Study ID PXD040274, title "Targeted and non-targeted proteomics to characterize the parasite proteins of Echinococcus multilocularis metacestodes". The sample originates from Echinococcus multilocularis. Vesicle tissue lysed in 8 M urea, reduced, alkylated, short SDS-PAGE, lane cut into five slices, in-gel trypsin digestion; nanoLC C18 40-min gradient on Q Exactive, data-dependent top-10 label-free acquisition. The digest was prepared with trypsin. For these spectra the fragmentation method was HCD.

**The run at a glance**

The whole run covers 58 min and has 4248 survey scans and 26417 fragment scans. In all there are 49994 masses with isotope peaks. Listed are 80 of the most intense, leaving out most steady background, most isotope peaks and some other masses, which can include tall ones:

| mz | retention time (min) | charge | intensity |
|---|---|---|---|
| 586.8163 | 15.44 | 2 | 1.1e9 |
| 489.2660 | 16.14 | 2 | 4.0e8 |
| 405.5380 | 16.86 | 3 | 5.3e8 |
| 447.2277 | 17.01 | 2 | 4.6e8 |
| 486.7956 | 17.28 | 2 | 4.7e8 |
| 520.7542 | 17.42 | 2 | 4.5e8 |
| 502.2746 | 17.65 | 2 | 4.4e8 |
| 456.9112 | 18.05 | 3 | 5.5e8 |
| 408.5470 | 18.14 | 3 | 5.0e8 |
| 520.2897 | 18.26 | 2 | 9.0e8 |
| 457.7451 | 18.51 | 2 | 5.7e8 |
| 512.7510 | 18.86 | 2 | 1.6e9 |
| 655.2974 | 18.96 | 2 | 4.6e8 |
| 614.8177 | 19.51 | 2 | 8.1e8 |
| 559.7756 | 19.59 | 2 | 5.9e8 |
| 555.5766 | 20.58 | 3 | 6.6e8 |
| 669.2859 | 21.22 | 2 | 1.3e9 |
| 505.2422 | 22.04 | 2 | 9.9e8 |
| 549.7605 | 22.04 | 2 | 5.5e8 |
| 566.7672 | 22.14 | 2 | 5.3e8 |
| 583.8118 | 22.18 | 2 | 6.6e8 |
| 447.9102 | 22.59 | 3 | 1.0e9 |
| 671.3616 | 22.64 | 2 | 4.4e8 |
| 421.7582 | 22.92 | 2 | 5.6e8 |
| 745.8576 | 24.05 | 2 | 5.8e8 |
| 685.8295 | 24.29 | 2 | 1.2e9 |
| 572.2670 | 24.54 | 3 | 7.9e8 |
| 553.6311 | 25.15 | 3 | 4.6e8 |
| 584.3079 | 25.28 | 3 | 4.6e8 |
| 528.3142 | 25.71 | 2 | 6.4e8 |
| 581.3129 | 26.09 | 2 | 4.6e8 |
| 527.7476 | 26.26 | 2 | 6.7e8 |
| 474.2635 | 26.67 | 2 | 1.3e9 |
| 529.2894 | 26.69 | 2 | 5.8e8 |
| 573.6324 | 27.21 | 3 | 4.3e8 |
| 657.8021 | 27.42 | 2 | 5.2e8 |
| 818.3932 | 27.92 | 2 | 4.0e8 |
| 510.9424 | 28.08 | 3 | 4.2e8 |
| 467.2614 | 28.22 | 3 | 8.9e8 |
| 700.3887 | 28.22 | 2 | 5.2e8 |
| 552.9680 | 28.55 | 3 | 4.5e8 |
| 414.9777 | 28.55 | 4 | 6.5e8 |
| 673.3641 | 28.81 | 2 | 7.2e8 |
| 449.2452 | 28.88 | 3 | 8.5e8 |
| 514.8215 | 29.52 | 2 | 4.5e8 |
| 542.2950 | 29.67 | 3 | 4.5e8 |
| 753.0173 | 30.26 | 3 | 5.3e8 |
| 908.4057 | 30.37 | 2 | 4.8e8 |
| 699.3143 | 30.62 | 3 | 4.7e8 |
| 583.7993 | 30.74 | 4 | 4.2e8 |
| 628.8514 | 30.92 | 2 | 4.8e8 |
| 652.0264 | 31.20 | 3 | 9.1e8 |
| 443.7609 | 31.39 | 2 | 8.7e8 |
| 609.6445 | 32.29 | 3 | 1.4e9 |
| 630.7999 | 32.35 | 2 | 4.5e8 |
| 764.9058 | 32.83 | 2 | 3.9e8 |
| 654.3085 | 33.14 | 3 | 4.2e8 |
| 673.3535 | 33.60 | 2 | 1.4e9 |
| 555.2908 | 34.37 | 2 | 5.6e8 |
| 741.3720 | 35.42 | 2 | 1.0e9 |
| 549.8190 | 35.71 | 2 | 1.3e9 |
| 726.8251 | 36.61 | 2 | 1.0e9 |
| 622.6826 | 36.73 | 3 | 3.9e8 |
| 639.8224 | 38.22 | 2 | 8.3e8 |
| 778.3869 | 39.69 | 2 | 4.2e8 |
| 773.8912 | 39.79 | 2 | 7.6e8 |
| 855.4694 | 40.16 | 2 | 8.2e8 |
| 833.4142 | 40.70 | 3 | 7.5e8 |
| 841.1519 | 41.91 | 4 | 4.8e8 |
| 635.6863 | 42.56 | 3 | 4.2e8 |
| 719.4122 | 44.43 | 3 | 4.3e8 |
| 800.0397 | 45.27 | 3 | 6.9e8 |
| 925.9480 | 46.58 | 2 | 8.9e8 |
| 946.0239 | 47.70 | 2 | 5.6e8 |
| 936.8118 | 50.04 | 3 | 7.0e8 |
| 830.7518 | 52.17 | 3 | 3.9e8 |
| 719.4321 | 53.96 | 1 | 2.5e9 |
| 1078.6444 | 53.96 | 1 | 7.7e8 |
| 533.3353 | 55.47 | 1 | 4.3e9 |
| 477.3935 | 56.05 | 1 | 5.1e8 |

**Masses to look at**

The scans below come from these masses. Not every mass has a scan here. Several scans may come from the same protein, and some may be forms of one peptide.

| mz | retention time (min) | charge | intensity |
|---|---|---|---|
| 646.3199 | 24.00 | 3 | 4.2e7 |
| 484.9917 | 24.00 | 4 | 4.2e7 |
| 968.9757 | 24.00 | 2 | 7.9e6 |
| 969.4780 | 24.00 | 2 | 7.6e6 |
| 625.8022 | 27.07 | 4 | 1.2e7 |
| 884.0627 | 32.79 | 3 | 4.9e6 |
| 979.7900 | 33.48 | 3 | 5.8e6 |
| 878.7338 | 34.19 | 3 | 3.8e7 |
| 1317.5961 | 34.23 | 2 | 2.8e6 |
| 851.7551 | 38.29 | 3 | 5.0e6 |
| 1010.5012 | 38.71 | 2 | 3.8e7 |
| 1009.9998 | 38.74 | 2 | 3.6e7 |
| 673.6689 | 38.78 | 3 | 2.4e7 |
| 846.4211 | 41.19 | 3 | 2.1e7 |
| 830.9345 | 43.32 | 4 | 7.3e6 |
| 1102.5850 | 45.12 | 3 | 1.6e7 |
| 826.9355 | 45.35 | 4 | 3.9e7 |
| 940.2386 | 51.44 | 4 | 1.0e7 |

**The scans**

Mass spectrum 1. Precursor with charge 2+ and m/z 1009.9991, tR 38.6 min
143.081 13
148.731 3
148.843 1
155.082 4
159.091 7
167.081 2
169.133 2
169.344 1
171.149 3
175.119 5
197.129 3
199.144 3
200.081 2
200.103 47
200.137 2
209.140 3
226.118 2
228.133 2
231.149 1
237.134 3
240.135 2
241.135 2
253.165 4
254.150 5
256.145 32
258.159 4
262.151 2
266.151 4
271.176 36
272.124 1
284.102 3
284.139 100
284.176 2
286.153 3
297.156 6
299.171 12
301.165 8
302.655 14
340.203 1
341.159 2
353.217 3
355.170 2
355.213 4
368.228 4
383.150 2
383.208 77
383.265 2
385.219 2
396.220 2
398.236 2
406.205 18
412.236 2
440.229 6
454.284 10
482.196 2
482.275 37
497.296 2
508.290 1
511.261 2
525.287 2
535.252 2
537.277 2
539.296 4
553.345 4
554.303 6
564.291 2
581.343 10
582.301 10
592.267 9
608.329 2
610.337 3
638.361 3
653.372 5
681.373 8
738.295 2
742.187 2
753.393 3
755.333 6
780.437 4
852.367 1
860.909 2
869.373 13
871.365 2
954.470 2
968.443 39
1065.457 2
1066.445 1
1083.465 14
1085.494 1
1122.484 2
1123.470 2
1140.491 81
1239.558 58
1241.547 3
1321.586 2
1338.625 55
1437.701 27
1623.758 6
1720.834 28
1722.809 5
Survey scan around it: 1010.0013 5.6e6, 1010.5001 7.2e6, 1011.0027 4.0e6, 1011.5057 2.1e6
Assignment: AAGVPWVVVGDVNYGEGSSR [very high]
Peak labels: 143.081: b2 | 159.091: imm W | 169.133: int(VP-CO) | 171.149: int(VV-CO) | 175.119: y1 | 197.129: int(VP) | 199.144: int(VV) | 200.103: b3 | 228.133: int(AGV) | 254.150: int(GVP) | 256.145: int(PW-CO) | 258.159: int(WV-CO) | 262.151: y2 | 271.176: a4 | 272.124: int(VGD) | 284.139: int(PW) | 286.153: int(WV) | 299.171: b4 | 368.228: a5 | 383.208: int(VPW) | 396.220: b5 | 406.205: y4 | 440.229: int(GVPW) | 482.275: int(VPWV) | 535.252: y5 | 564.291: b6-H2O | 581.343: int(PWVVV) | 582.301: b6 | 592.267: y6 | 638.361: int(PWVVVG) | 653.372: a7 | 681.373: b7 | 738.295: y7-NH3 | 755.333: y7 | 780.437: b8 | 860.909: y16²⁺ | 869.373: y8 | 968.443: y9 | 1065.457: y10-H2O | 1066.445: y10-NH3 | 1083.465: y10 | 1122.484: y11-H2O | 1123.470: y11-NH3 | 1140.491: y11 | 1239.558: y12 | 1321.586: y13-NH3 | 1338.625: y13 | 1437.701: y14 | 1623.758: y15 | 1720.834: y16

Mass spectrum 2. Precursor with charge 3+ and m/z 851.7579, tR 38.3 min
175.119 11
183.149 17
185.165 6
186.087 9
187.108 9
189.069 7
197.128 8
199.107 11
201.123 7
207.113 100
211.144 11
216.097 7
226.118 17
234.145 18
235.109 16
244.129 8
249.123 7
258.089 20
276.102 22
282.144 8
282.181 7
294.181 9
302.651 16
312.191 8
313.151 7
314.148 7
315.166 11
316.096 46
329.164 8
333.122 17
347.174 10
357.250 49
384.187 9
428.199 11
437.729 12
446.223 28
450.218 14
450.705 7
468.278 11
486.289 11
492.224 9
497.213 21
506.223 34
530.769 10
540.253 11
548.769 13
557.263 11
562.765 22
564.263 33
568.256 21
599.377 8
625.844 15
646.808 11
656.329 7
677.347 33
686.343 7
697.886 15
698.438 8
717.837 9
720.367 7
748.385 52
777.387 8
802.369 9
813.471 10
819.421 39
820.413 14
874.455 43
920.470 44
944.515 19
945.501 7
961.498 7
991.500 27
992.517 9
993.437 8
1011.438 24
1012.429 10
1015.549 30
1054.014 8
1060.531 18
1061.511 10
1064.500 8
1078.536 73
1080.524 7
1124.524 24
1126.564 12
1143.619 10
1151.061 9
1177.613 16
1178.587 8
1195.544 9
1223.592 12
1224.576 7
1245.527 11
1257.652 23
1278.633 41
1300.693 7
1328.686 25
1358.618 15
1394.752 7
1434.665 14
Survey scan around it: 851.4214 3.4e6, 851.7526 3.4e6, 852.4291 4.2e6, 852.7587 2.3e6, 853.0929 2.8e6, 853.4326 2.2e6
Assignment: unassigned

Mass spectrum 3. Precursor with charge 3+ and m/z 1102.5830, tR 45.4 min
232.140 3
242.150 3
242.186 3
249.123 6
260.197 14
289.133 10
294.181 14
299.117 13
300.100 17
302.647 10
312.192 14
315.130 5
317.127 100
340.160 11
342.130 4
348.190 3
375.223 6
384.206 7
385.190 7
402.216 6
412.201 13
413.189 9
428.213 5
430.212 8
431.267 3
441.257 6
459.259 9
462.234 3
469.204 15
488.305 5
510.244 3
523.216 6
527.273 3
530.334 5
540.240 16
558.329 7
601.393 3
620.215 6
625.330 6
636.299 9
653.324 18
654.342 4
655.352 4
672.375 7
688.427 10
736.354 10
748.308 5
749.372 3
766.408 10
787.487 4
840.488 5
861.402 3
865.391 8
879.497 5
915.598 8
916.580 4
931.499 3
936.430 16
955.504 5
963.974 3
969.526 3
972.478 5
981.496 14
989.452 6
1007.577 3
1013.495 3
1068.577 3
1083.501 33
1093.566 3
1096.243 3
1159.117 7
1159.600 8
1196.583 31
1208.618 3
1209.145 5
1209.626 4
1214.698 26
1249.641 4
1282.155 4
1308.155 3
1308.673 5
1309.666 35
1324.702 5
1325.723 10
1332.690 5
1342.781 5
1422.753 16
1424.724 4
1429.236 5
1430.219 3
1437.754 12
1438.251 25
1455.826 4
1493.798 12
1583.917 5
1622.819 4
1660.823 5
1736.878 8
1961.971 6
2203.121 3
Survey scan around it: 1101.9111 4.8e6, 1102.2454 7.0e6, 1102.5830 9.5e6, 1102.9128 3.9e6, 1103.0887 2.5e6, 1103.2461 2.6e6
Assignment: QGMLPLTFVNPEDYDKIQPSDKVSLLDLK as its M+2 isotope [very high]
Peak labels: 242.150: int(IQ) | 242.186: y2-H2O | 249.123: int(TF) | 260.197: y2 | 289.133: a3 | 294.181: int(PLT-H2O) | 299.117: b3-H2O | 300.100: b3-NH3 | 312.192: int(PLT) | 317.127: b3 | 342.130: int(PED) | 348.190: int(TFV) | 375.223: y3 | 402.216: a4 | 412.201: b4-H2O | 413.189: b4-NH3 | 428.213: int(PSDK) | 430.212: b4 | 459.259: int(PLTF) | 462.234: int(TFVN) | 488.305: y4 | 510.244: b5-NH3 | 527.273: b5 | 558.329: int(PLTFV) | 601.393: y5 | 620.215: int(PEDYD) | 672.375: int(PLTFVN) | 688.427: y6 | 787.487: y7 | 915.598: y8 | 931.499: y16²⁺ | 969.526: b9-H2O | 972.478: b17-H2O²⁺ | 981.496: b17²⁺ | 1093.566: y19-NH3²⁺ | 1096.243: precursor-NH3³⁺ | 1159.117: y20²⁺ | 1208.618: y21²⁺ | 1214.698: y11 | 1282.155: y22²⁺ | 1308.673: b23²⁺ | 1309.666: b12-H2O | 1325.723: y12-NH3 | 1332.690: y23²⁺ | 1342.781: y12 | 1429.236: y25-NH3²⁺ | 1437.754: y25²⁺ | 1438.251: y25²⁺ isotope | 1455.826: y13 | 1583.917: y14 | 1961.971: b17 | 2203.121: y19

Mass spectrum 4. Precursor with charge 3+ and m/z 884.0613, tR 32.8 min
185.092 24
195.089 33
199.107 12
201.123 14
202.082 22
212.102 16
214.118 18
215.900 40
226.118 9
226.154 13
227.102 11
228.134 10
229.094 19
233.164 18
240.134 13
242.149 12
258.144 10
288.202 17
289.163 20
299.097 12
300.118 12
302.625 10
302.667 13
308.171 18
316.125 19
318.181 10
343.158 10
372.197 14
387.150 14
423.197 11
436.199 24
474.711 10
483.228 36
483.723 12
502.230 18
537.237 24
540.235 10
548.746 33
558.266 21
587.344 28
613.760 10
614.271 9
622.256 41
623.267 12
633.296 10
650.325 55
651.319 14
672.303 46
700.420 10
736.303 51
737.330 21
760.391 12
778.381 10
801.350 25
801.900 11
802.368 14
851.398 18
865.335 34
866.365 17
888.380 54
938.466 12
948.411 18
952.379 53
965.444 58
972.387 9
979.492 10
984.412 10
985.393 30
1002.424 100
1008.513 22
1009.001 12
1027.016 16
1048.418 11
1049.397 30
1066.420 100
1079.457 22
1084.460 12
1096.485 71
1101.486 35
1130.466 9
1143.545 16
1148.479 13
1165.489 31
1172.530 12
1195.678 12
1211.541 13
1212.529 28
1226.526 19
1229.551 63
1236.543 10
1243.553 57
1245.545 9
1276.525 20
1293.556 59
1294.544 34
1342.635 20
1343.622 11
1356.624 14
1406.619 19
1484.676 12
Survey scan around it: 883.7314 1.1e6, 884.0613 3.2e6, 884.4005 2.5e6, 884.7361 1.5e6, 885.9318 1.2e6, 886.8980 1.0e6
Assignment: GHLDNISNNMFIGAVNSENGEM[Oxidation]NR as its M+1 isotope [very high]
Peak labels: 195.089: b2 | 201.123: int(IS) | 202.082: int(SN) | 212.102: b4²⁺ | 214.118: int(VN) | 228.134: int(NI) | 229.094: int(NN) | 242.149: int(IGA) | 289.163: y2 | 302.625: y5-H2O²⁺ | 308.171: b3 | 316.125: int(SNN) | 318.181: int(FIG) | 343.158: int(LDN) | 372.197: y3-CH4SO | 423.197: b4 | 436.199: y3 | 474.711: b9-NH3²⁺ | 483.228: b9²⁺ | 537.237: b5 | 540.235: b10-NH3²⁺ | 548.746: b10²⁺ | 558.266: y5-CH4SO | 613.760: b11-NH3²⁺ | 622.256: y5 | 633.296: b6-NH3 | 650.325: b6 | 672.303: y6-CH4SO | 736.303: y6 | 801.350: y7-CH4SO | 851.398: b8 | 865.335: y7 | 888.380: y8-CH4SO | 948.411: b9-NH3 | 952.379: y8 | 965.444: b9 | 1002.424: y9-CH4SO | 1048.418: y9-H2O | 1049.397: y9-NH3 | 1066.420: y9 | 1079.457: b10-NH3 | 1096.485: b10 | 1101.486: y10-CH4SO | 1148.479: y10-NH3 | 1165.489: y10 | 1172.530: y11-CH4SO | 1226.526: b11-NH3 | 1229.551: y12-CH4SO | 1236.543: y11 | 1243.553: b11 | 1276.525: y12-NH3 | 1293.556: y12 | 1342.635: y13-CH4SO | 1356.624: b12 | 1406.619: y13 | 1484.676: b14

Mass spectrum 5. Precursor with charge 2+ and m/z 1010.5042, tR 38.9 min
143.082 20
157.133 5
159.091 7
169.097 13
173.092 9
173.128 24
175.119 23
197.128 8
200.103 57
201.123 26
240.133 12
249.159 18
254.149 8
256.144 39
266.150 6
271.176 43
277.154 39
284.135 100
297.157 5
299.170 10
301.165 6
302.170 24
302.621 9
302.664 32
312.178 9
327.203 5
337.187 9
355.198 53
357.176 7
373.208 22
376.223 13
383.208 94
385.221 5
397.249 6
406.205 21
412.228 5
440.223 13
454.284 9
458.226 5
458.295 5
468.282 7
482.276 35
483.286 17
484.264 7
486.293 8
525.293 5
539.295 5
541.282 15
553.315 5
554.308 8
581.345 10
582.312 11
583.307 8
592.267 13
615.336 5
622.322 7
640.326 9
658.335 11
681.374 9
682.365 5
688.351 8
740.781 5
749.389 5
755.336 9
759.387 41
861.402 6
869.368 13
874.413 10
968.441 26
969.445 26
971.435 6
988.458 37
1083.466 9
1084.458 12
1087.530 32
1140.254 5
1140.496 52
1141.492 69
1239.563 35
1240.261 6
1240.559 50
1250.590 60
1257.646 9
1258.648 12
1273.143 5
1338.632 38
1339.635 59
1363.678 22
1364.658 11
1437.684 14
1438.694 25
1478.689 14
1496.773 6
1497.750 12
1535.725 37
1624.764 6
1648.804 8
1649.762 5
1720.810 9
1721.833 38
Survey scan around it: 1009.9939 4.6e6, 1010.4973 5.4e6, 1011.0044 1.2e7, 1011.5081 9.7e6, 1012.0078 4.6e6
Assignment: AAGVPWVVVGDVNYGEGSSR as its M+1 isotope [very high]
Peak labels: 143.082: b2 | 159.091: imm W | 175.119: y1 | 200.103: b3 | 254.149: int(GVP) | 271.176: a4 | 299.170: b4 | 383.208: int(VPW) | 385.221: int(WVV) | 406.205: y4 | 482.276: int(VPWV) | 554.308: a6 | 581.345: int(PWVVV) | 582.312: b6 | 592.267: y6 | 681.374: b7 | 755.336: y7 | 869.368: y8 | 968.441: y9 | 969.445: y9 isotope | 1083.466: y10 | 1140.496: y11 | 1141.492: y11 isotope | 1239.563: y12 | 1240.559: y12 isotope | 1338.632: y13 | 1339.635: y13 isotope | 1437.684: y14 | 1438.694: y14 isotope | 1720.810: y16

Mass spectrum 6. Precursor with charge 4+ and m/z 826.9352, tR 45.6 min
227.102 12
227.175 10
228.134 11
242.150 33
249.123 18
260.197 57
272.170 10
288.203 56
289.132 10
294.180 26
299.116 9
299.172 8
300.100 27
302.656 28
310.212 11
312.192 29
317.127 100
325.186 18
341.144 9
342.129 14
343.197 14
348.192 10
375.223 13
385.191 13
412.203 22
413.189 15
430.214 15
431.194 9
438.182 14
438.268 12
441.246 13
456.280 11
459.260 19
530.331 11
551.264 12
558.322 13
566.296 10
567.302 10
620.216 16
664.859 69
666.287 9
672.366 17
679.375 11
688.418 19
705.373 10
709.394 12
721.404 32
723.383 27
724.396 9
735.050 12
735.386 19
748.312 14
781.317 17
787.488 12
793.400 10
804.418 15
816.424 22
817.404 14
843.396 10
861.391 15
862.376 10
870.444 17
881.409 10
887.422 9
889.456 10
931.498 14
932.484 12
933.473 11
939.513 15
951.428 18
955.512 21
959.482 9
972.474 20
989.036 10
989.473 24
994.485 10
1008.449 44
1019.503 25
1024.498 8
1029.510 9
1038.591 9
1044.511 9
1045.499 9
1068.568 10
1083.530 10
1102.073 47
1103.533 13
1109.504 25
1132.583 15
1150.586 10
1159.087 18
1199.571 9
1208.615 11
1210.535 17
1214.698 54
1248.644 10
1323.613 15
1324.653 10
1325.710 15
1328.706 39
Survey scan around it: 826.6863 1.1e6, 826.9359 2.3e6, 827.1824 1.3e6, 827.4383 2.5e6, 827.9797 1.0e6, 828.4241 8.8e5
Assignment: QGMLPLTFVNPEDYDKIQPSDKVSLLDLK as its M+1 isotope [high]
Peak labels: 260.197: y2 | 289.132: a3 | 294.180: int(PLT-H2O) | 299.116: b3-H2O | 300.100: b3-NH3 | 312.192: int(PLT) | 317.127: b3 | 341.144: int(NPE) | 342.129: int(PED) | 343.197: int(DKV) | 348.192: int(TFV) | 375.223: y3 | 412.203: b4-H2O | 413.189: b4-NH3 | 430.214: b4 | 459.260: int(PLTF) | 558.322: int(PLTFV) | 620.216: int(PEDYD) | 672.366: int(PLTFVN) | 688.418: y6 | 723.383: b7-H2O | 735.050: y19³⁺ | 735.386: y19³⁺ isotope | 748.312: int(PEDYDK) | 787.488: y7 | 870.444: b8-H2O | 931.498: y16²⁺ | 972.474: b17-H2O²⁺ | 989.036: y17²⁺ | 1045.499: b18²⁺ | 1102.073: y19²⁺ | 1150.586: y20-NH3²⁺ | 1159.087: y20²⁺ | 1208.615: y21²⁺ | 1214.698: y11 | 1325.710: y12-NH3

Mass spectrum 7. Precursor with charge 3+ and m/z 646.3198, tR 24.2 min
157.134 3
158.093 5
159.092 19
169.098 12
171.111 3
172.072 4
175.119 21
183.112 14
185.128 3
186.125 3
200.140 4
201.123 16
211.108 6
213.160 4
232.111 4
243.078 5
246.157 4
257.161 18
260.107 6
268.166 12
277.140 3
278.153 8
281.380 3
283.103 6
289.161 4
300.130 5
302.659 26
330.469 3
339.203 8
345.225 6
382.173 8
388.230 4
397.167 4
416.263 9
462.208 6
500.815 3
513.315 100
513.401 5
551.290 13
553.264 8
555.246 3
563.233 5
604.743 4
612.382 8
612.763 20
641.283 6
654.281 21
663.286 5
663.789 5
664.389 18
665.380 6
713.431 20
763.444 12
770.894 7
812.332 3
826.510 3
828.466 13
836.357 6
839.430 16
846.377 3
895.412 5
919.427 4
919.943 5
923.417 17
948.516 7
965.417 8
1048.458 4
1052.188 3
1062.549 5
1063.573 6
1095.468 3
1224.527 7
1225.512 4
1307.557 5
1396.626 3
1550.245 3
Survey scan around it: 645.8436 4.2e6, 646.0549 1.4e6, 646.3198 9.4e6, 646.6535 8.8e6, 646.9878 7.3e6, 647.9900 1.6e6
Assignment: VC[Carbamidomethyl]HRPSGEWDTVPAVAR [very high]
Peak labels: 158.093: y1-NH3 | 159.092: imm W | 169.098: int(PA) | 175.119: y1 | 183.112: int(TV-H2O) | 201.123: int(TV) | 232.111: a2 | 246.157: y2 | 257.161: y5²⁺ | 260.107: b2 | 268.166: int(VPA) | 277.140: b4²⁺ | 339.203: int(PAVA) | 345.225: y3 | 397.167: b3 | 416.263: y4 | 462.208: b8²⁺ | 513.315: y5 | 553.264: b4 | 555.246: b9²⁺ | 612.382: y6 | 612.763: b10²⁺ | 654.281: b11-H2O²⁺ | 663.286: b11²⁺ | 663.789: b11²⁺ isotope | 713.431: y7 | 770.894: y14²⁺ | 828.466: y8 | 839.430: y15²⁺ | 919.427: y16²⁺ | 923.417: b8 | 1224.527: b10 | 1307.557: b11-H2O

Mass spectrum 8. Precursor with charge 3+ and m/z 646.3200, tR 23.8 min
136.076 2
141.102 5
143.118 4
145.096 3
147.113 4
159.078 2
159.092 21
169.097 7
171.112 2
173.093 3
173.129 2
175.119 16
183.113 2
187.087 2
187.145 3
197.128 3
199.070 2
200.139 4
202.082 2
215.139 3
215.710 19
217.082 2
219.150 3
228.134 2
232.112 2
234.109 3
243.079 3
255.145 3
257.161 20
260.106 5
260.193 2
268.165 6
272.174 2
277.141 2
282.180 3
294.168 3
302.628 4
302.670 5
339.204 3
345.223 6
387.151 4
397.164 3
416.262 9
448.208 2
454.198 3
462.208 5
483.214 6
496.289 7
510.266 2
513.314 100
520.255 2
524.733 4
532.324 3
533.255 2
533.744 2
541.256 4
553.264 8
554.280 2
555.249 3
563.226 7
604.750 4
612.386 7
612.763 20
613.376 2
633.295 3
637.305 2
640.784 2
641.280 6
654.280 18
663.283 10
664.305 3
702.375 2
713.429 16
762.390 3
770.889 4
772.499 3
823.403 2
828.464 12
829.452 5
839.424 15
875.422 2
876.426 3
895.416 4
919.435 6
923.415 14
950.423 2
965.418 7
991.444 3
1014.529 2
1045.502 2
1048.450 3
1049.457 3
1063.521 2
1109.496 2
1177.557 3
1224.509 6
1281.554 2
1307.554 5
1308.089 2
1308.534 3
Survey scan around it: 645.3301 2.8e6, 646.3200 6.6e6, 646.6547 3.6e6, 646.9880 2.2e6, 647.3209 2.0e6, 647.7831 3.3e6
Same precursor as scan 7 and at about the same time. The peaks in common include scan 7's y5, y5²⁺, y6, y7, y8, y14²⁺, y15²⁺ and y16²⁺.
Assignment: VC[Carbamidomethyl]HRPSGEWDTVPAVAR [very high]
Peak labels: 141.102: int(PA-CO) | 143.118: int(AV-CO) | 159.092: imm W | 169.097: int(PA) | 171.112: int(AV) | 175.119: y1 | 197.128: int(VP) | 199.070: int(DT-H2O) | 217.082: int(DT) | 232.112: a2 | 257.161: y5²⁺ | 260.106: b2 | 268.165: int(VPA) | 277.141: b4²⁺ | 294.168: int(HR) | 339.204: int(PAVA) | 345.223: y3 | 397.164: b3 | 416.262: y4 | 454.198: int(C[Carbamidomethyl]HR) | 462.208: b8²⁺ | 496.289: y5-NH3 | 513.314: y5 | 553.264: b4 | 555.249: b9²⁺ | 612.386: y6 | 612.763: b10²⁺ | 633.295: b5-NH3 | 654.280: b11-H2O²⁺ | 663.283: b11²⁺ | 713.429: y7 | 762.390: y14-NH3²⁺ | 770.889: y14²⁺ | 828.464: y8 | 839.424: y15²⁺ | 895.416: a8 | 919.435: y16²⁺ | 923.415: b8 | 1014.529: y9 | 1109.496: b9 | 1224.509: b10 | 1307.554: b11-H2O | 1308.534: b11-NH3

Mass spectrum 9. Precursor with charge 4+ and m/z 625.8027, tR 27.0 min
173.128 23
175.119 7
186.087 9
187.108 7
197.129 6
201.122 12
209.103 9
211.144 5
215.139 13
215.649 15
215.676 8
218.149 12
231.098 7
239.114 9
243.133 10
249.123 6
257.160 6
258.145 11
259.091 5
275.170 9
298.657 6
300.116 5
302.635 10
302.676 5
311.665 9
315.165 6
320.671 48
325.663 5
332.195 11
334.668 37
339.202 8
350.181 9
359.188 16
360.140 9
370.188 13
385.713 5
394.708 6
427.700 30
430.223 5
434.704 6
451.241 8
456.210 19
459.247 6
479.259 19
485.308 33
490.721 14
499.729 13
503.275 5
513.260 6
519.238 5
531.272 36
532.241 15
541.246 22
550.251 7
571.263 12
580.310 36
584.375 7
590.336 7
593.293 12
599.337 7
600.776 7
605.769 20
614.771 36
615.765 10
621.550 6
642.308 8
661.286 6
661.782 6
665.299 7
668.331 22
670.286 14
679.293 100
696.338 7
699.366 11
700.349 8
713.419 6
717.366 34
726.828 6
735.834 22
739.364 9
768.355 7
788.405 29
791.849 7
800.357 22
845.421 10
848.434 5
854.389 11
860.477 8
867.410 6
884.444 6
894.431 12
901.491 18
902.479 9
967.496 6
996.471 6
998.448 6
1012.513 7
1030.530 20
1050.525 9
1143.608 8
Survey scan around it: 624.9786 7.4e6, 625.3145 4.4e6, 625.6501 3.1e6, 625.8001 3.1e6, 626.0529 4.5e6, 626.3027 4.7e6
Assignment: C[Carbamidomethyl]RLTHADGSTEEIELAHTFNAK [very high]
Peak labels: 186.087: int(NA) | 197.129: int(LT-H2O) | 201.122: y2-NH3 | 209.103: int(HA) | 215.139: int(LT) | 218.149: y2 | 231.098: int(TE) | 239.114: int(TH) | 243.133: int(EI) | 249.123: int(TF) | 259.091: int(EE) | 300.116: b2-NH3 | 315.165: y3-NH3 | 325.663: b5-H2O²⁺ | 332.195: y3 | 334.668: b5²⁺ | 350.181: y6-H2O²⁺ | 359.188: y6²⁺ | 360.140: int(TEE) | 370.188: b6²⁺ | 394.708: y7²⁺ | 427.700: b7²⁺ | 430.223: b3 | 451.241: y8²⁺ | 456.210: b8²⁺ | 479.259: y4 | 490.721: b9-H2O²⁺ | 499.729: b9²⁺ | 503.275: a4 | 513.260: b4-H2O | 531.272: b4 | 541.246: b10-H2O²⁺ | 550.251: b10²⁺ | 580.310: y5 | 605.769: b11-H2O²⁺ | 614.771: b11²⁺ | 621.550: precursor-NH3⁴⁺ | 668.331: b5 | 670.286: b12-H2O²⁺ | 679.293: b12²⁺ | 699.366: y6-H2O | 700.349: y6-NH3 | 717.366: y6 | 726.828: b13-H2O²⁺ | 735.834: b13²⁺ | 739.364: b6 | 788.405: y7 | 791.849: b14-NH3²⁺ | 800.357: b14²⁺ | 854.389: b7 | 901.491: y8 | 998.448: b9 | 1012.513: y9-H2O | 1030.530: y9 | 1143.608: y10

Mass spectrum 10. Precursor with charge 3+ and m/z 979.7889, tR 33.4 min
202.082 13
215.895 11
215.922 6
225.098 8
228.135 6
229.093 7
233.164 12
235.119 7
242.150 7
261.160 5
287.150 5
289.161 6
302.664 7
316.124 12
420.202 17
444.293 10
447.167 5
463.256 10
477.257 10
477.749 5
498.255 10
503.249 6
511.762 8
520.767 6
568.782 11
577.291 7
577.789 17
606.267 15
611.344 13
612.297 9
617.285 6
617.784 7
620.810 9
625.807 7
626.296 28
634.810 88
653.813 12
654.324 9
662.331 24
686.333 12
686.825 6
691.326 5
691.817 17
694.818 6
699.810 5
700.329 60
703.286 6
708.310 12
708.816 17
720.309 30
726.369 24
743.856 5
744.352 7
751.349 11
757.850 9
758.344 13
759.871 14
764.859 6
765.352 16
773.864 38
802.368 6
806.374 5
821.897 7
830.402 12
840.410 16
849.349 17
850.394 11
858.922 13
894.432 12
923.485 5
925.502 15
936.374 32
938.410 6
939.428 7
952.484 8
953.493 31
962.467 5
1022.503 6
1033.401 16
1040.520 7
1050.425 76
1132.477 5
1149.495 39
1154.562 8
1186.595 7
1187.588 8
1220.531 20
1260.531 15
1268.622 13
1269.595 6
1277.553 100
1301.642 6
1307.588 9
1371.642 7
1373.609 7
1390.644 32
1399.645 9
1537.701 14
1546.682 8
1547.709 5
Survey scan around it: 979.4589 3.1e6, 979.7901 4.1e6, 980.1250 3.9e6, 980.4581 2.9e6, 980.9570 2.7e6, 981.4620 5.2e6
Assignment: FRGHLDNISNNMFIGAVNSENGEMNR as its M+1 isotope [very high]
Peak labels: 202.082: int(SN) | 228.135: int(NI) | 229.093: int(NN) | 233.164: int(FI-CO) | 242.150: int(IGA) | 261.160: int(FI) | 287.150: b2-NH3 | 289.161: y2 | 316.124: int(SNN) | 420.202: y3 | 447.167: int(SNNM) | 477.257: b8²⁺ | 498.255: b4 | 511.762: b9-H2O²⁺ | 520.767: b9²⁺ | 568.782: b10-H2O²⁺ | 577.789: b10²⁺ | 606.267: y5 | 611.344: b5 | 625.807: b11-H2O²⁺ | 626.296: b11-NH3²⁺ | 634.810: b11²⁺ | 686.825: y13-H2O²⁺ | 691.326: b12-H2O²⁺ | 691.817: b12-NH3²⁺ | 700.329: b12²⁺ | 703.286: y6-NH3 | 720.309: y6 | 726.369: b6 | 764.859: b13-H2O²⁺ | 765.352: b13-NH3²⁺ | 773.864: b13²⁺ | 821.897: b14-NH3²⁺ | 830.402: b14²⁺ | 840.410: b7 | 849.349: y7 | 850.394: b15-NH3²⁺ | 858.922: b15²⁺ | 894.432: b16²⁺ | 925.502: a8 | 936.374: y8 | 953.493: b8 | 1022.503: b9-H2O | 1033.401: y9-NH3 | 1040.520: b9 | 1050.425: y9 | 1132.477: y10-NH3 | 1149.495: y10 | 1154.562: b10 | 1220.531: y11 | 1260.531: y12-NH3 | 1268.622: b11 | 1277.553: y12 | 1373.609: y13-NH3 | 1390.644: y13 | 1399.645: b12 | 1537.701: y14

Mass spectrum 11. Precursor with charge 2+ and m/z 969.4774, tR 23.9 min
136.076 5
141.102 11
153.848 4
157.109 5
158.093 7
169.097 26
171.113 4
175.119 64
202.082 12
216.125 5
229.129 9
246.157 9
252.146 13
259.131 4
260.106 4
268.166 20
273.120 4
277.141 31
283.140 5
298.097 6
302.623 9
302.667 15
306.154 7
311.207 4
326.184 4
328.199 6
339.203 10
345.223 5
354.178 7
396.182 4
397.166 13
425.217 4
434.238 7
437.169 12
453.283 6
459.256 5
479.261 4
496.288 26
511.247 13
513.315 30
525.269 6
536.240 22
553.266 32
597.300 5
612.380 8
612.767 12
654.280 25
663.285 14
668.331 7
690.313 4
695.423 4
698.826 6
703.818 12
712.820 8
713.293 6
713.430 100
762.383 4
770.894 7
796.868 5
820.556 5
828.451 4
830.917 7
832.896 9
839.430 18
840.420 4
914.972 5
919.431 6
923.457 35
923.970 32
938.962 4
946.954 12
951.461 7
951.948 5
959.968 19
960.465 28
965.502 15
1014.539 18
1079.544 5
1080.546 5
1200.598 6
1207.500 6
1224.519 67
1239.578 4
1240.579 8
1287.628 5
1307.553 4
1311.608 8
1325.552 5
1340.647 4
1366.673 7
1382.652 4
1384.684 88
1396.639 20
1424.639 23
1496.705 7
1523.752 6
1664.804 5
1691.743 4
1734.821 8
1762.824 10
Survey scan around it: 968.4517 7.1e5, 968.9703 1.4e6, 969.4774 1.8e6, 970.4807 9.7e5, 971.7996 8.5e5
Assignment: VC[Carbamidomethyl]HRPSGEWDTVPAVAR as its M+1 isotope [very high]
Peak labels: 141.102: int(PA-CO) | 157.109: y1-H2O | 158.093: y1-NH3 | 169.097: int(PA) | 171.113: int(AV) | 175.119: y1 | 229.129: y2-NH3 | 246.157: y2 | 260.106: b2 | 268.166: int(VPA) | 298.097: int(C[Carbamidomethyl]H) | 328.199: y3-NH3 | 339.203: int(PAVA) | 345.223: y3 | 397.166: b3 | 496.288: y5-NH3 | 513.315: y5 | 525.269: a4 | 536.240: b4-NH3 | 553.266: b4 | 612.380: y6 | 612.767: b10²⁺ | 654.280: b11-H2O²⁺ | 663.285: b11²⁺ | 695.423: y7-H2O | 703.818: b12-H2O²⁺ | 712.820: b12²⁺ | 713.430: y7 | 762.383: y14-NH3²⁺ | 770.894: y14²⁺ | 796.868: b14²⁺ | 828.451: y8 | 830.917: y15-NH3²⁺ | 839.430: y15²⁺ | 919.431: y16²⁺ | 959.968: precursor-H2O²⁺ | 960.465: precursor-NH3²⁺ | 1014.539: y9 | 1200.598: y11 | 1207.500: b10-NH3 | 1224.519: b10 | 1287.628: y12 | 1307.553: b11-H2O | 1325.552: b11 | 1366.673: y13-H2O | 1384.684: y13 | 1396.639: a12 | 1424.639: b12 | 1523.752: y14-NH3 | 1762.824: b16

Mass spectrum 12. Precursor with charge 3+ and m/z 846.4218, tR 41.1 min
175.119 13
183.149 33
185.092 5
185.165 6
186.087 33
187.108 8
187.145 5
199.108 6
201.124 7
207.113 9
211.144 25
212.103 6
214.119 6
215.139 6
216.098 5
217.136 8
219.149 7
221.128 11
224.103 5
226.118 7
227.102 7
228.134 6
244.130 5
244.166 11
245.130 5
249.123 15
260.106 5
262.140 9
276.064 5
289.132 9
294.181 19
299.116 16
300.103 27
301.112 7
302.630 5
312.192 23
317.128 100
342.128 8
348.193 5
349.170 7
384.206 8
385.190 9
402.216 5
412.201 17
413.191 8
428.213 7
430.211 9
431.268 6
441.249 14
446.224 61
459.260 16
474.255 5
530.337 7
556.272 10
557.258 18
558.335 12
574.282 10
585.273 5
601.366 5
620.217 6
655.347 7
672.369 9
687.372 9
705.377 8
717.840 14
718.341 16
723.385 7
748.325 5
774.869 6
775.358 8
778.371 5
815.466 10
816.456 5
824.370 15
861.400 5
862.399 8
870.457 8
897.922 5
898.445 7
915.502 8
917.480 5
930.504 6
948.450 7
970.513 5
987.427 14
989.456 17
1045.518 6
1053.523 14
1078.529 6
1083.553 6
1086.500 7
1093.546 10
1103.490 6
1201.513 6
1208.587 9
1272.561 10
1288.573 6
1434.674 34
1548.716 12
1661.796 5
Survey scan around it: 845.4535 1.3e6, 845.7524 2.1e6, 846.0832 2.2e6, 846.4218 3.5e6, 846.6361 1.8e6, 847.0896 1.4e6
Assignment: QGMLPLTFVNPEDYDKIQPSDK as its M+2 isotope [very high]
Peak labels: 183.149: int(LP-CO) | 185.092: int(PS) | 186.087: b2 | 187.145: int(LT-CO) | 199.108: int(PE-CO) | 211.144: int(LP) | 212.103: int(NP) | 214.119: int(VN) | 215.139: int(LT) | 217.136: int(ML-CO) | 221.128: int(TF-CO) | 226.118: int(QP) | 227.102: int(PE) | 244.130: y2-H2O | 245.130: int(ML) | 249.123: int(TF) | 262.140: y2 | 289.132: a3 | 294.181: int(PLT-H2O) | 299.116: b3-H2O | 300.103: b3-NH3 | 312.192: int(PLT) | 317.128: b3 | 342.128: int(PED) | 348.193: int(TFV) | 349.170: y3 | 402.216: a4 | 412.201: b4-H2O | 428.213: y4-H2O | 430.211: b4 | 446.224: y4 | 459.260: int(PLTF) | 556.272: y5-H2O | 557.258: y5-NH3 | 574.282: y5 | 620.217: int(PEDYD) | 672.369: int(PLTFVN) | 687.372: y6 | 717.840: y12²⁺ | 718.341: y12²⁺ isotope | 723.385: b7-H2O | 774.869: y13²⁺ | 815.466: y7 | 870.457: b8-H2O | 897.922: y15²⁺ | 948.450: y16²⁺ | 970.513: b9-NH3 | 1045.518: b18²⁺ | 1053.523: y18²⁺ | 1083.553: b10-H2O | 1093.546: y9 | 1208.587: y10 | 1434.674: y12 | 1548.716: y13

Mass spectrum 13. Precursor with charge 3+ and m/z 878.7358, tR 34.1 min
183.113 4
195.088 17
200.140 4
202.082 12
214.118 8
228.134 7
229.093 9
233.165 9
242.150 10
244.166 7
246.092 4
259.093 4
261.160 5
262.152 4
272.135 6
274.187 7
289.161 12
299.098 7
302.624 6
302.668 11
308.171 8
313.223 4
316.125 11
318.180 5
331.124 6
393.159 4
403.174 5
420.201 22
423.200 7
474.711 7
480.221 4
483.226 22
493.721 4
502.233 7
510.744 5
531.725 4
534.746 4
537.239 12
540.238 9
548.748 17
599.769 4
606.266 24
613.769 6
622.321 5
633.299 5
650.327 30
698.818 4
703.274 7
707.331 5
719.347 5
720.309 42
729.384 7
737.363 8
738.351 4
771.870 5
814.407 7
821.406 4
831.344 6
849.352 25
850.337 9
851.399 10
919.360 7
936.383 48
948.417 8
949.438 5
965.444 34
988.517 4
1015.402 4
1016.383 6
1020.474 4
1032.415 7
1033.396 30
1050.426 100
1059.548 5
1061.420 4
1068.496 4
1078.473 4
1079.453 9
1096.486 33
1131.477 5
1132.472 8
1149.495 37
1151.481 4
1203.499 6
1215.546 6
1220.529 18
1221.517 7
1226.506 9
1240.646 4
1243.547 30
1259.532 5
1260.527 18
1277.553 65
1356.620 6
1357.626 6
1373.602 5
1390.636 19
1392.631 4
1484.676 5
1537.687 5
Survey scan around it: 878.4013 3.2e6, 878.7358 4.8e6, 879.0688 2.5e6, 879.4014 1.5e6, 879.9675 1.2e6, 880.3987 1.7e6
Assignment: GHLDNISNNMFIGAVNSENGEMNR as its M+1 isotope [very high]
Peak labels: 195.088: b2 | 200.140: int(NI-CO) | 202.082: int(SN) | 214.118: int(VN) | 228.134: int(NI) | 229.093: int(NN) | 233.165: int(FI-CO) | 242.150: int(IGA) | 246.092: int(NM) | 261.160: int(FI) | 272.135: y2-NH3 | 289.161: y2 | 308.171: b3 | 316.125: int(SNN) | 318.180: int(FIG) | 331.124: int(NSE) | 393.159: int(NMF) | 403.174: y3-NH3 | 420.201: y3 | 423.200: b4 | 474.711: b9-NH3²⁺ | 480.221: int(HLDN) | 483.226: b9²⁺ | 537.239: b5 | 540.238: b10-NH3²⁺ | 548.748: b10²⁺ | 606.266: y5 | 613.769: b11-NH3²⁺ | 633.299: b6-NH3 | 650.327: b6 | 698.818: b13-NH3²⁺ | 703.274: y6-NH3 | 707.331: b13²⁺ | 719.347: b7-H2O | 720.309: y6 | 737.363: b7 | 831.344: y7-H2O | 849.352: y7 | 851.399: b8 | 919.360: y8-NH3 | 936.383: y8 | 948.417: b9-NH3 | 965.444: b9 | 1032.415: y9-H2O | 1033.396: y9-NH3 | 1050.426: y9 | 1078.473: b10-H2O | 1079.453: b10-NH3 | 1096.486: b10 | 1131.477: y10-H2O | 1132.472: y10-NH3 | 1149.495: y10 | 1203.499: y11-NH3 | 1220.529: y11 | 1221.517: b23-NH3²⁺ | 1243.547: b11 | 1259.532: y12-H2O | 1260.527: y12-NH3 | 1277.553: y12 | 1356.620: b12 | 1357.626: b12 isotope | 1373.602: y13-NH3 | 1390.636: y13 | 1484.676: b14 | 1537.687: y14

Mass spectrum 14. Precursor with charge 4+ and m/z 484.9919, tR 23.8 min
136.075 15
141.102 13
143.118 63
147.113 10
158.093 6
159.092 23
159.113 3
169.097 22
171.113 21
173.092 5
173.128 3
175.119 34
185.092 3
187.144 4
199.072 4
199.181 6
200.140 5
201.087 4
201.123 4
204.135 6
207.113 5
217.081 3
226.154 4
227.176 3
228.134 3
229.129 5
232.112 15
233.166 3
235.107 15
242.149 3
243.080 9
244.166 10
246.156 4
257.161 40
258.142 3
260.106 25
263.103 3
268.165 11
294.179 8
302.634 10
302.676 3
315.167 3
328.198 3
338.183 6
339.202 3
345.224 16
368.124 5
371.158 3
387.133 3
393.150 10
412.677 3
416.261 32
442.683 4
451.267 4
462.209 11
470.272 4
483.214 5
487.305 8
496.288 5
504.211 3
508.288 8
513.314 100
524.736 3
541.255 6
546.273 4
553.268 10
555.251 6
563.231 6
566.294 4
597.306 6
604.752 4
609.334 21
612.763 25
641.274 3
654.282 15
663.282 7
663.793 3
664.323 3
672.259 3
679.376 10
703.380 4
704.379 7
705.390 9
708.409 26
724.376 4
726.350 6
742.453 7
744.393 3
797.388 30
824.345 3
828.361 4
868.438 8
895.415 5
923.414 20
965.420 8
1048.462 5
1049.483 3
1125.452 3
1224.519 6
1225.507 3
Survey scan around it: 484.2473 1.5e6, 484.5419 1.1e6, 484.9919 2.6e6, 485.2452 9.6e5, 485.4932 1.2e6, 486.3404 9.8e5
Same neutral mass as scan 8, in a different charge state and at about the same time. Recurring here: that scan's b10, b10²⁺, b11²⁺, y1, y3, y4, y5 and y5²⁺.
Assignment: VC[Carbamidomethyl]HRPSGEWDTVPAVAR [very high]
Peak labels: 141.102: int(PA-CO) | 143.118: int(AV-CO) | 158.093: y1-NH3 | 159.092: imm W | 169.097: int(PA) | 171.113: int(AV) | 173.128: int(TV-CO) | 175.119: y1 | 185.092: b4³⁺ | 199.072: int(DT-H2O) | 201.123: int(TV) | 217.081: int(DT) | 229.129: y2-NH3 | 232.112: a2 | 242.149: int(AVA) | 246.156: y2 | 257.161: y5²⁺ | 260.106: b2 | 268.165: int(VPA) | 328.198: y3-NH3 | 339.202: int(PAVA) | 345.224: y3 | 371.158: int(PSGE) | 416.261: y4 | 462.209: b8²⁺ | 496.288: y5-NH3 | 513.314: y5 | 553.268: b4 | 555.251: b9²⁺ | 612.763: b10²⁺ | 654.282: b11-H2O²⁺ | 663.282: b11²⁺ | 672.259: int(PSGEWD) | 895.415: a8 | 923.414: b8 | 1224.519: b10

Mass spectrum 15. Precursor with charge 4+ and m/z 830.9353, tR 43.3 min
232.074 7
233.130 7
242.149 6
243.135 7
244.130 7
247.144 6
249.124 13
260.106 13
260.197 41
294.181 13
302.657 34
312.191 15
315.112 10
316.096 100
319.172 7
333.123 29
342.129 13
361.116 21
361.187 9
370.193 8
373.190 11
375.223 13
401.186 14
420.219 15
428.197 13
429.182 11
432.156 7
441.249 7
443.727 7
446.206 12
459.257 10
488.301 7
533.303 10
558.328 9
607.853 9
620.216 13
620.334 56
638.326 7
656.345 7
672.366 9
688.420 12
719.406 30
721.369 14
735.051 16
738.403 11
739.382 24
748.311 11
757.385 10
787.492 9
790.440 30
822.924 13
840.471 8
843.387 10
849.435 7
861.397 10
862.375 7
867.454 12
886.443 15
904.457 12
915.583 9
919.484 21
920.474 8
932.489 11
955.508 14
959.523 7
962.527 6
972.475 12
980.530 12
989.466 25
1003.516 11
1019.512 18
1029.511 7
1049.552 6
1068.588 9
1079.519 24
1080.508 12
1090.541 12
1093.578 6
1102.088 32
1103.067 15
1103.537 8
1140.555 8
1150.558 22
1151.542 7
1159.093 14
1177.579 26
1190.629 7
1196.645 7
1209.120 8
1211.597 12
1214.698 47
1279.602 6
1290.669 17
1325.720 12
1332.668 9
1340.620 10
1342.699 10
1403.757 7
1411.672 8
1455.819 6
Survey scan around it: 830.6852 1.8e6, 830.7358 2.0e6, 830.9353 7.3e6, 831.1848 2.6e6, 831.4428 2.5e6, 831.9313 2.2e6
Assignment: QGM[Oxidation]LPLTFVNPEDYDKIQPSDKVSLLDLK as its M+1 isotope [very high]
Peak labels: 242.149: int(IQ) | 244.130: int(DK) | 247.144: int(FV) | 249.124: int(TF) | 260.197: y2 | 294.181: int(PLT-H2O) | 312.191: int(PLT) | 315.112: b3-H2O | 316.096: b3-NH3 | 333.123: b3 | 342.129: int(PED) | 361.187: int(FVN) | 375.223: y3 | 428.197: b4-H2O | 429.182: b4-NH3 | 446.206: b4 | 459.257: int(PLTF) | 488.301: y4 | 558.328: int(PLTFV) | 607.853: y11²⁺ | 620.216: int(PEDYD) | 638.326: b6-H2O | 656.345: b6 | 672.366: int(PLTFVN) | 688.420: y6 | 719.406: y13-H2O²⁺ | 735.051: y19³⁺ | 739.382: b7-H2O | 748.311: int(PEDYDK) | 757.385: b7 | 787.492: y7 | 886.443: b8-H2O | 904.457: b8 | 915.583: y8 | 980.530: y17-NH3²⁺ | 989.466: b17²⁺ | 1003.516: b9 | 1093.578: y19-NH3²⁺ | 1102.088: y19²⁺ | 1159.093: y20²⁺ | 1214.698: y11 | 1325.720: y12-NH3 | 1332.668: y23²⁺ | 1455.819: y13

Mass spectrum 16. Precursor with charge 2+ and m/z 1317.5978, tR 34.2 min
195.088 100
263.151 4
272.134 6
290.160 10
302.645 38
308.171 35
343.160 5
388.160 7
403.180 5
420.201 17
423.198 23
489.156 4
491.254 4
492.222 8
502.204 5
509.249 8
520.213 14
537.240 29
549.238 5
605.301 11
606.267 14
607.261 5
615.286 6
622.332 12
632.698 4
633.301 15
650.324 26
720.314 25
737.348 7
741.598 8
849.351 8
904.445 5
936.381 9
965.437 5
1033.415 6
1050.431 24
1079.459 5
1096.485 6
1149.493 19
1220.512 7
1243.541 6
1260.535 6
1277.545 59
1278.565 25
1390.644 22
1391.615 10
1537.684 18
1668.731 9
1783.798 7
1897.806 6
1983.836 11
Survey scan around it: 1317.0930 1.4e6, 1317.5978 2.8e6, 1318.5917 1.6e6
Assignment: GHLDNISNNMFIGAVNSENGEMNR as its M+1 isotope [very high]
Peak labels: 195.088: b2 | 272.134: y2-NH3 | 290.160: b3-H2O | 308.171: b3 | 343.160: int(LDN) | 403.180: y3-NH3 | 420.201: y3 | 423.198: b4 | 509.249: a5 | 520.213: b5-NH3 | 537.240: b5 | 549.238: y4 | 606.267: y5 | 622.332: a6 | 633.301: b6-NH3 | 650.324: b6 | 720.314: y6 | 737.348: b7 | 849.351: y7 | 936.381: y8 | 965.437: b9 | 1033.415: y9-NH3 | 1050.431: y9 | 1079.459: b10-NH3 | 1096.485: b10 | 1149.493: y10 | 1220.512: y11 | 1243.541: b11 | 1260.535: y12-NH3 | 1277.545: y12 | 1390.644: y13 | 1537.684: y14 | 1668.731: y15 | 1983.836: y18

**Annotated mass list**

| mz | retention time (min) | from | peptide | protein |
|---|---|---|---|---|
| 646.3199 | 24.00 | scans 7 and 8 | VC[Carbamidomethyl]HRPSGEWDTVPAVAR | Aconitate hydratase, mitochondrial (A0A087VZY6) |
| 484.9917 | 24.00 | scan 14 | VC[Carbamidomethyl]HRPSGEWDTVPAVAR | Aconitate hydratase, mitochondrial (A0A087VZY6) |
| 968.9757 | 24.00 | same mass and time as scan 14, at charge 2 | VC[Carbamidomethyl]HRPSGEWDTVPAVAR | Aconitate hydratase, mitochondrial (A0A087VZY6) |
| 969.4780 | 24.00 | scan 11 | VC[Carbamidomethyl]HRPSGEWDTVPAVAR as its M+1 isotope | Aconitate hydratase, mitochondrial (A0A087VZY6) |
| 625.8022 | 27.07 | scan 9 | C[Carbamidomethyl]RLTHADGSTEEIELAHTFNAK | Aconitate hydratase, mitochondrial (A0A087VZY6) |
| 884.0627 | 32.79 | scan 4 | GHLDNISNNMFIGAVNSENGEM[Oxidation]NR as its M+1 isotope | Aconitate hydratase, mitochondrial (A0A087VZY6) |
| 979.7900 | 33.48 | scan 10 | FRGHLDNISNNMFIGAVNSENGEMNR as its M+1 isotope | Aconitate hydratase, mitochondrial (A0A087VZY6) |
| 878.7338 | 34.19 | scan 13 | GHLDNISNNMFIGAVNSENGEMNR as its M+1 isotope | Aconitate hydratase, mitochondrial (A0A087VZY6) |
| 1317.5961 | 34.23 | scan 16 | GHLDNISNNMFIGAVNSENGEMNR as its M+1 isotope | Aconitate hydratase, mitochondrial (A0A087VZY6) |
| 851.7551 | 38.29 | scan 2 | unknown | - |
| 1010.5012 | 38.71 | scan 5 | AAGVPWVVVGDVNYGEGSSR as its M+1 isotope | Aconitate hydratase, mitochondrial (A0A087VZY6) |
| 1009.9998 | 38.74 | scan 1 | AAGVPWVVVGDVNYGEGSSR | Aconitate hydratase, mitochondrial (A0A087VZY6) |
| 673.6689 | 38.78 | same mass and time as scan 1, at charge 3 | AAGVPWVVVGDVNYGEGSSR | Aconitate hydratase, mitochondrial (A0A087VZY6) |
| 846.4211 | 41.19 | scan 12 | QGMLPLTFVNPEDYDKIQPSDK as its M+2 isotope | Aconitate hydratase, mitochondrial (A0A087VZY6) |
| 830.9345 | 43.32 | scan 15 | QGM[Oxidation]LPLTFVNPEDYDKIQPSDKVSLLDLK as its M+1 isotope | Aconitate hydratase, mitochondrial (A0A087VZY6) |
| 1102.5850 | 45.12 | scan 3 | QGMLPLTFVNPEDYDKIQPSDKVSLLDLK as its M+2 isotope | Aconitate hydratase, mitochondrial (A0A087VZY6) |
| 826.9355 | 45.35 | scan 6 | QGMLPLTFVNPEDYDKIQPSDKVSLLDLK as its M+1 isotope | Aconitate hydratase, mitochondrial (A0A087VZY6) |
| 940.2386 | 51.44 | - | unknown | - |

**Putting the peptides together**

- Scans 1, 3, 4, 5, 6, 7, 8, 9, 10, 11, 12, 13, 14, 15 and 16: 7 peptides of Aconitate hydratase, mitochondrial (EmuJ_000158800, A0A087VZY6). These scans cover residues 604-646, 650-669, 700-728 and 738-759 of its 781 residues.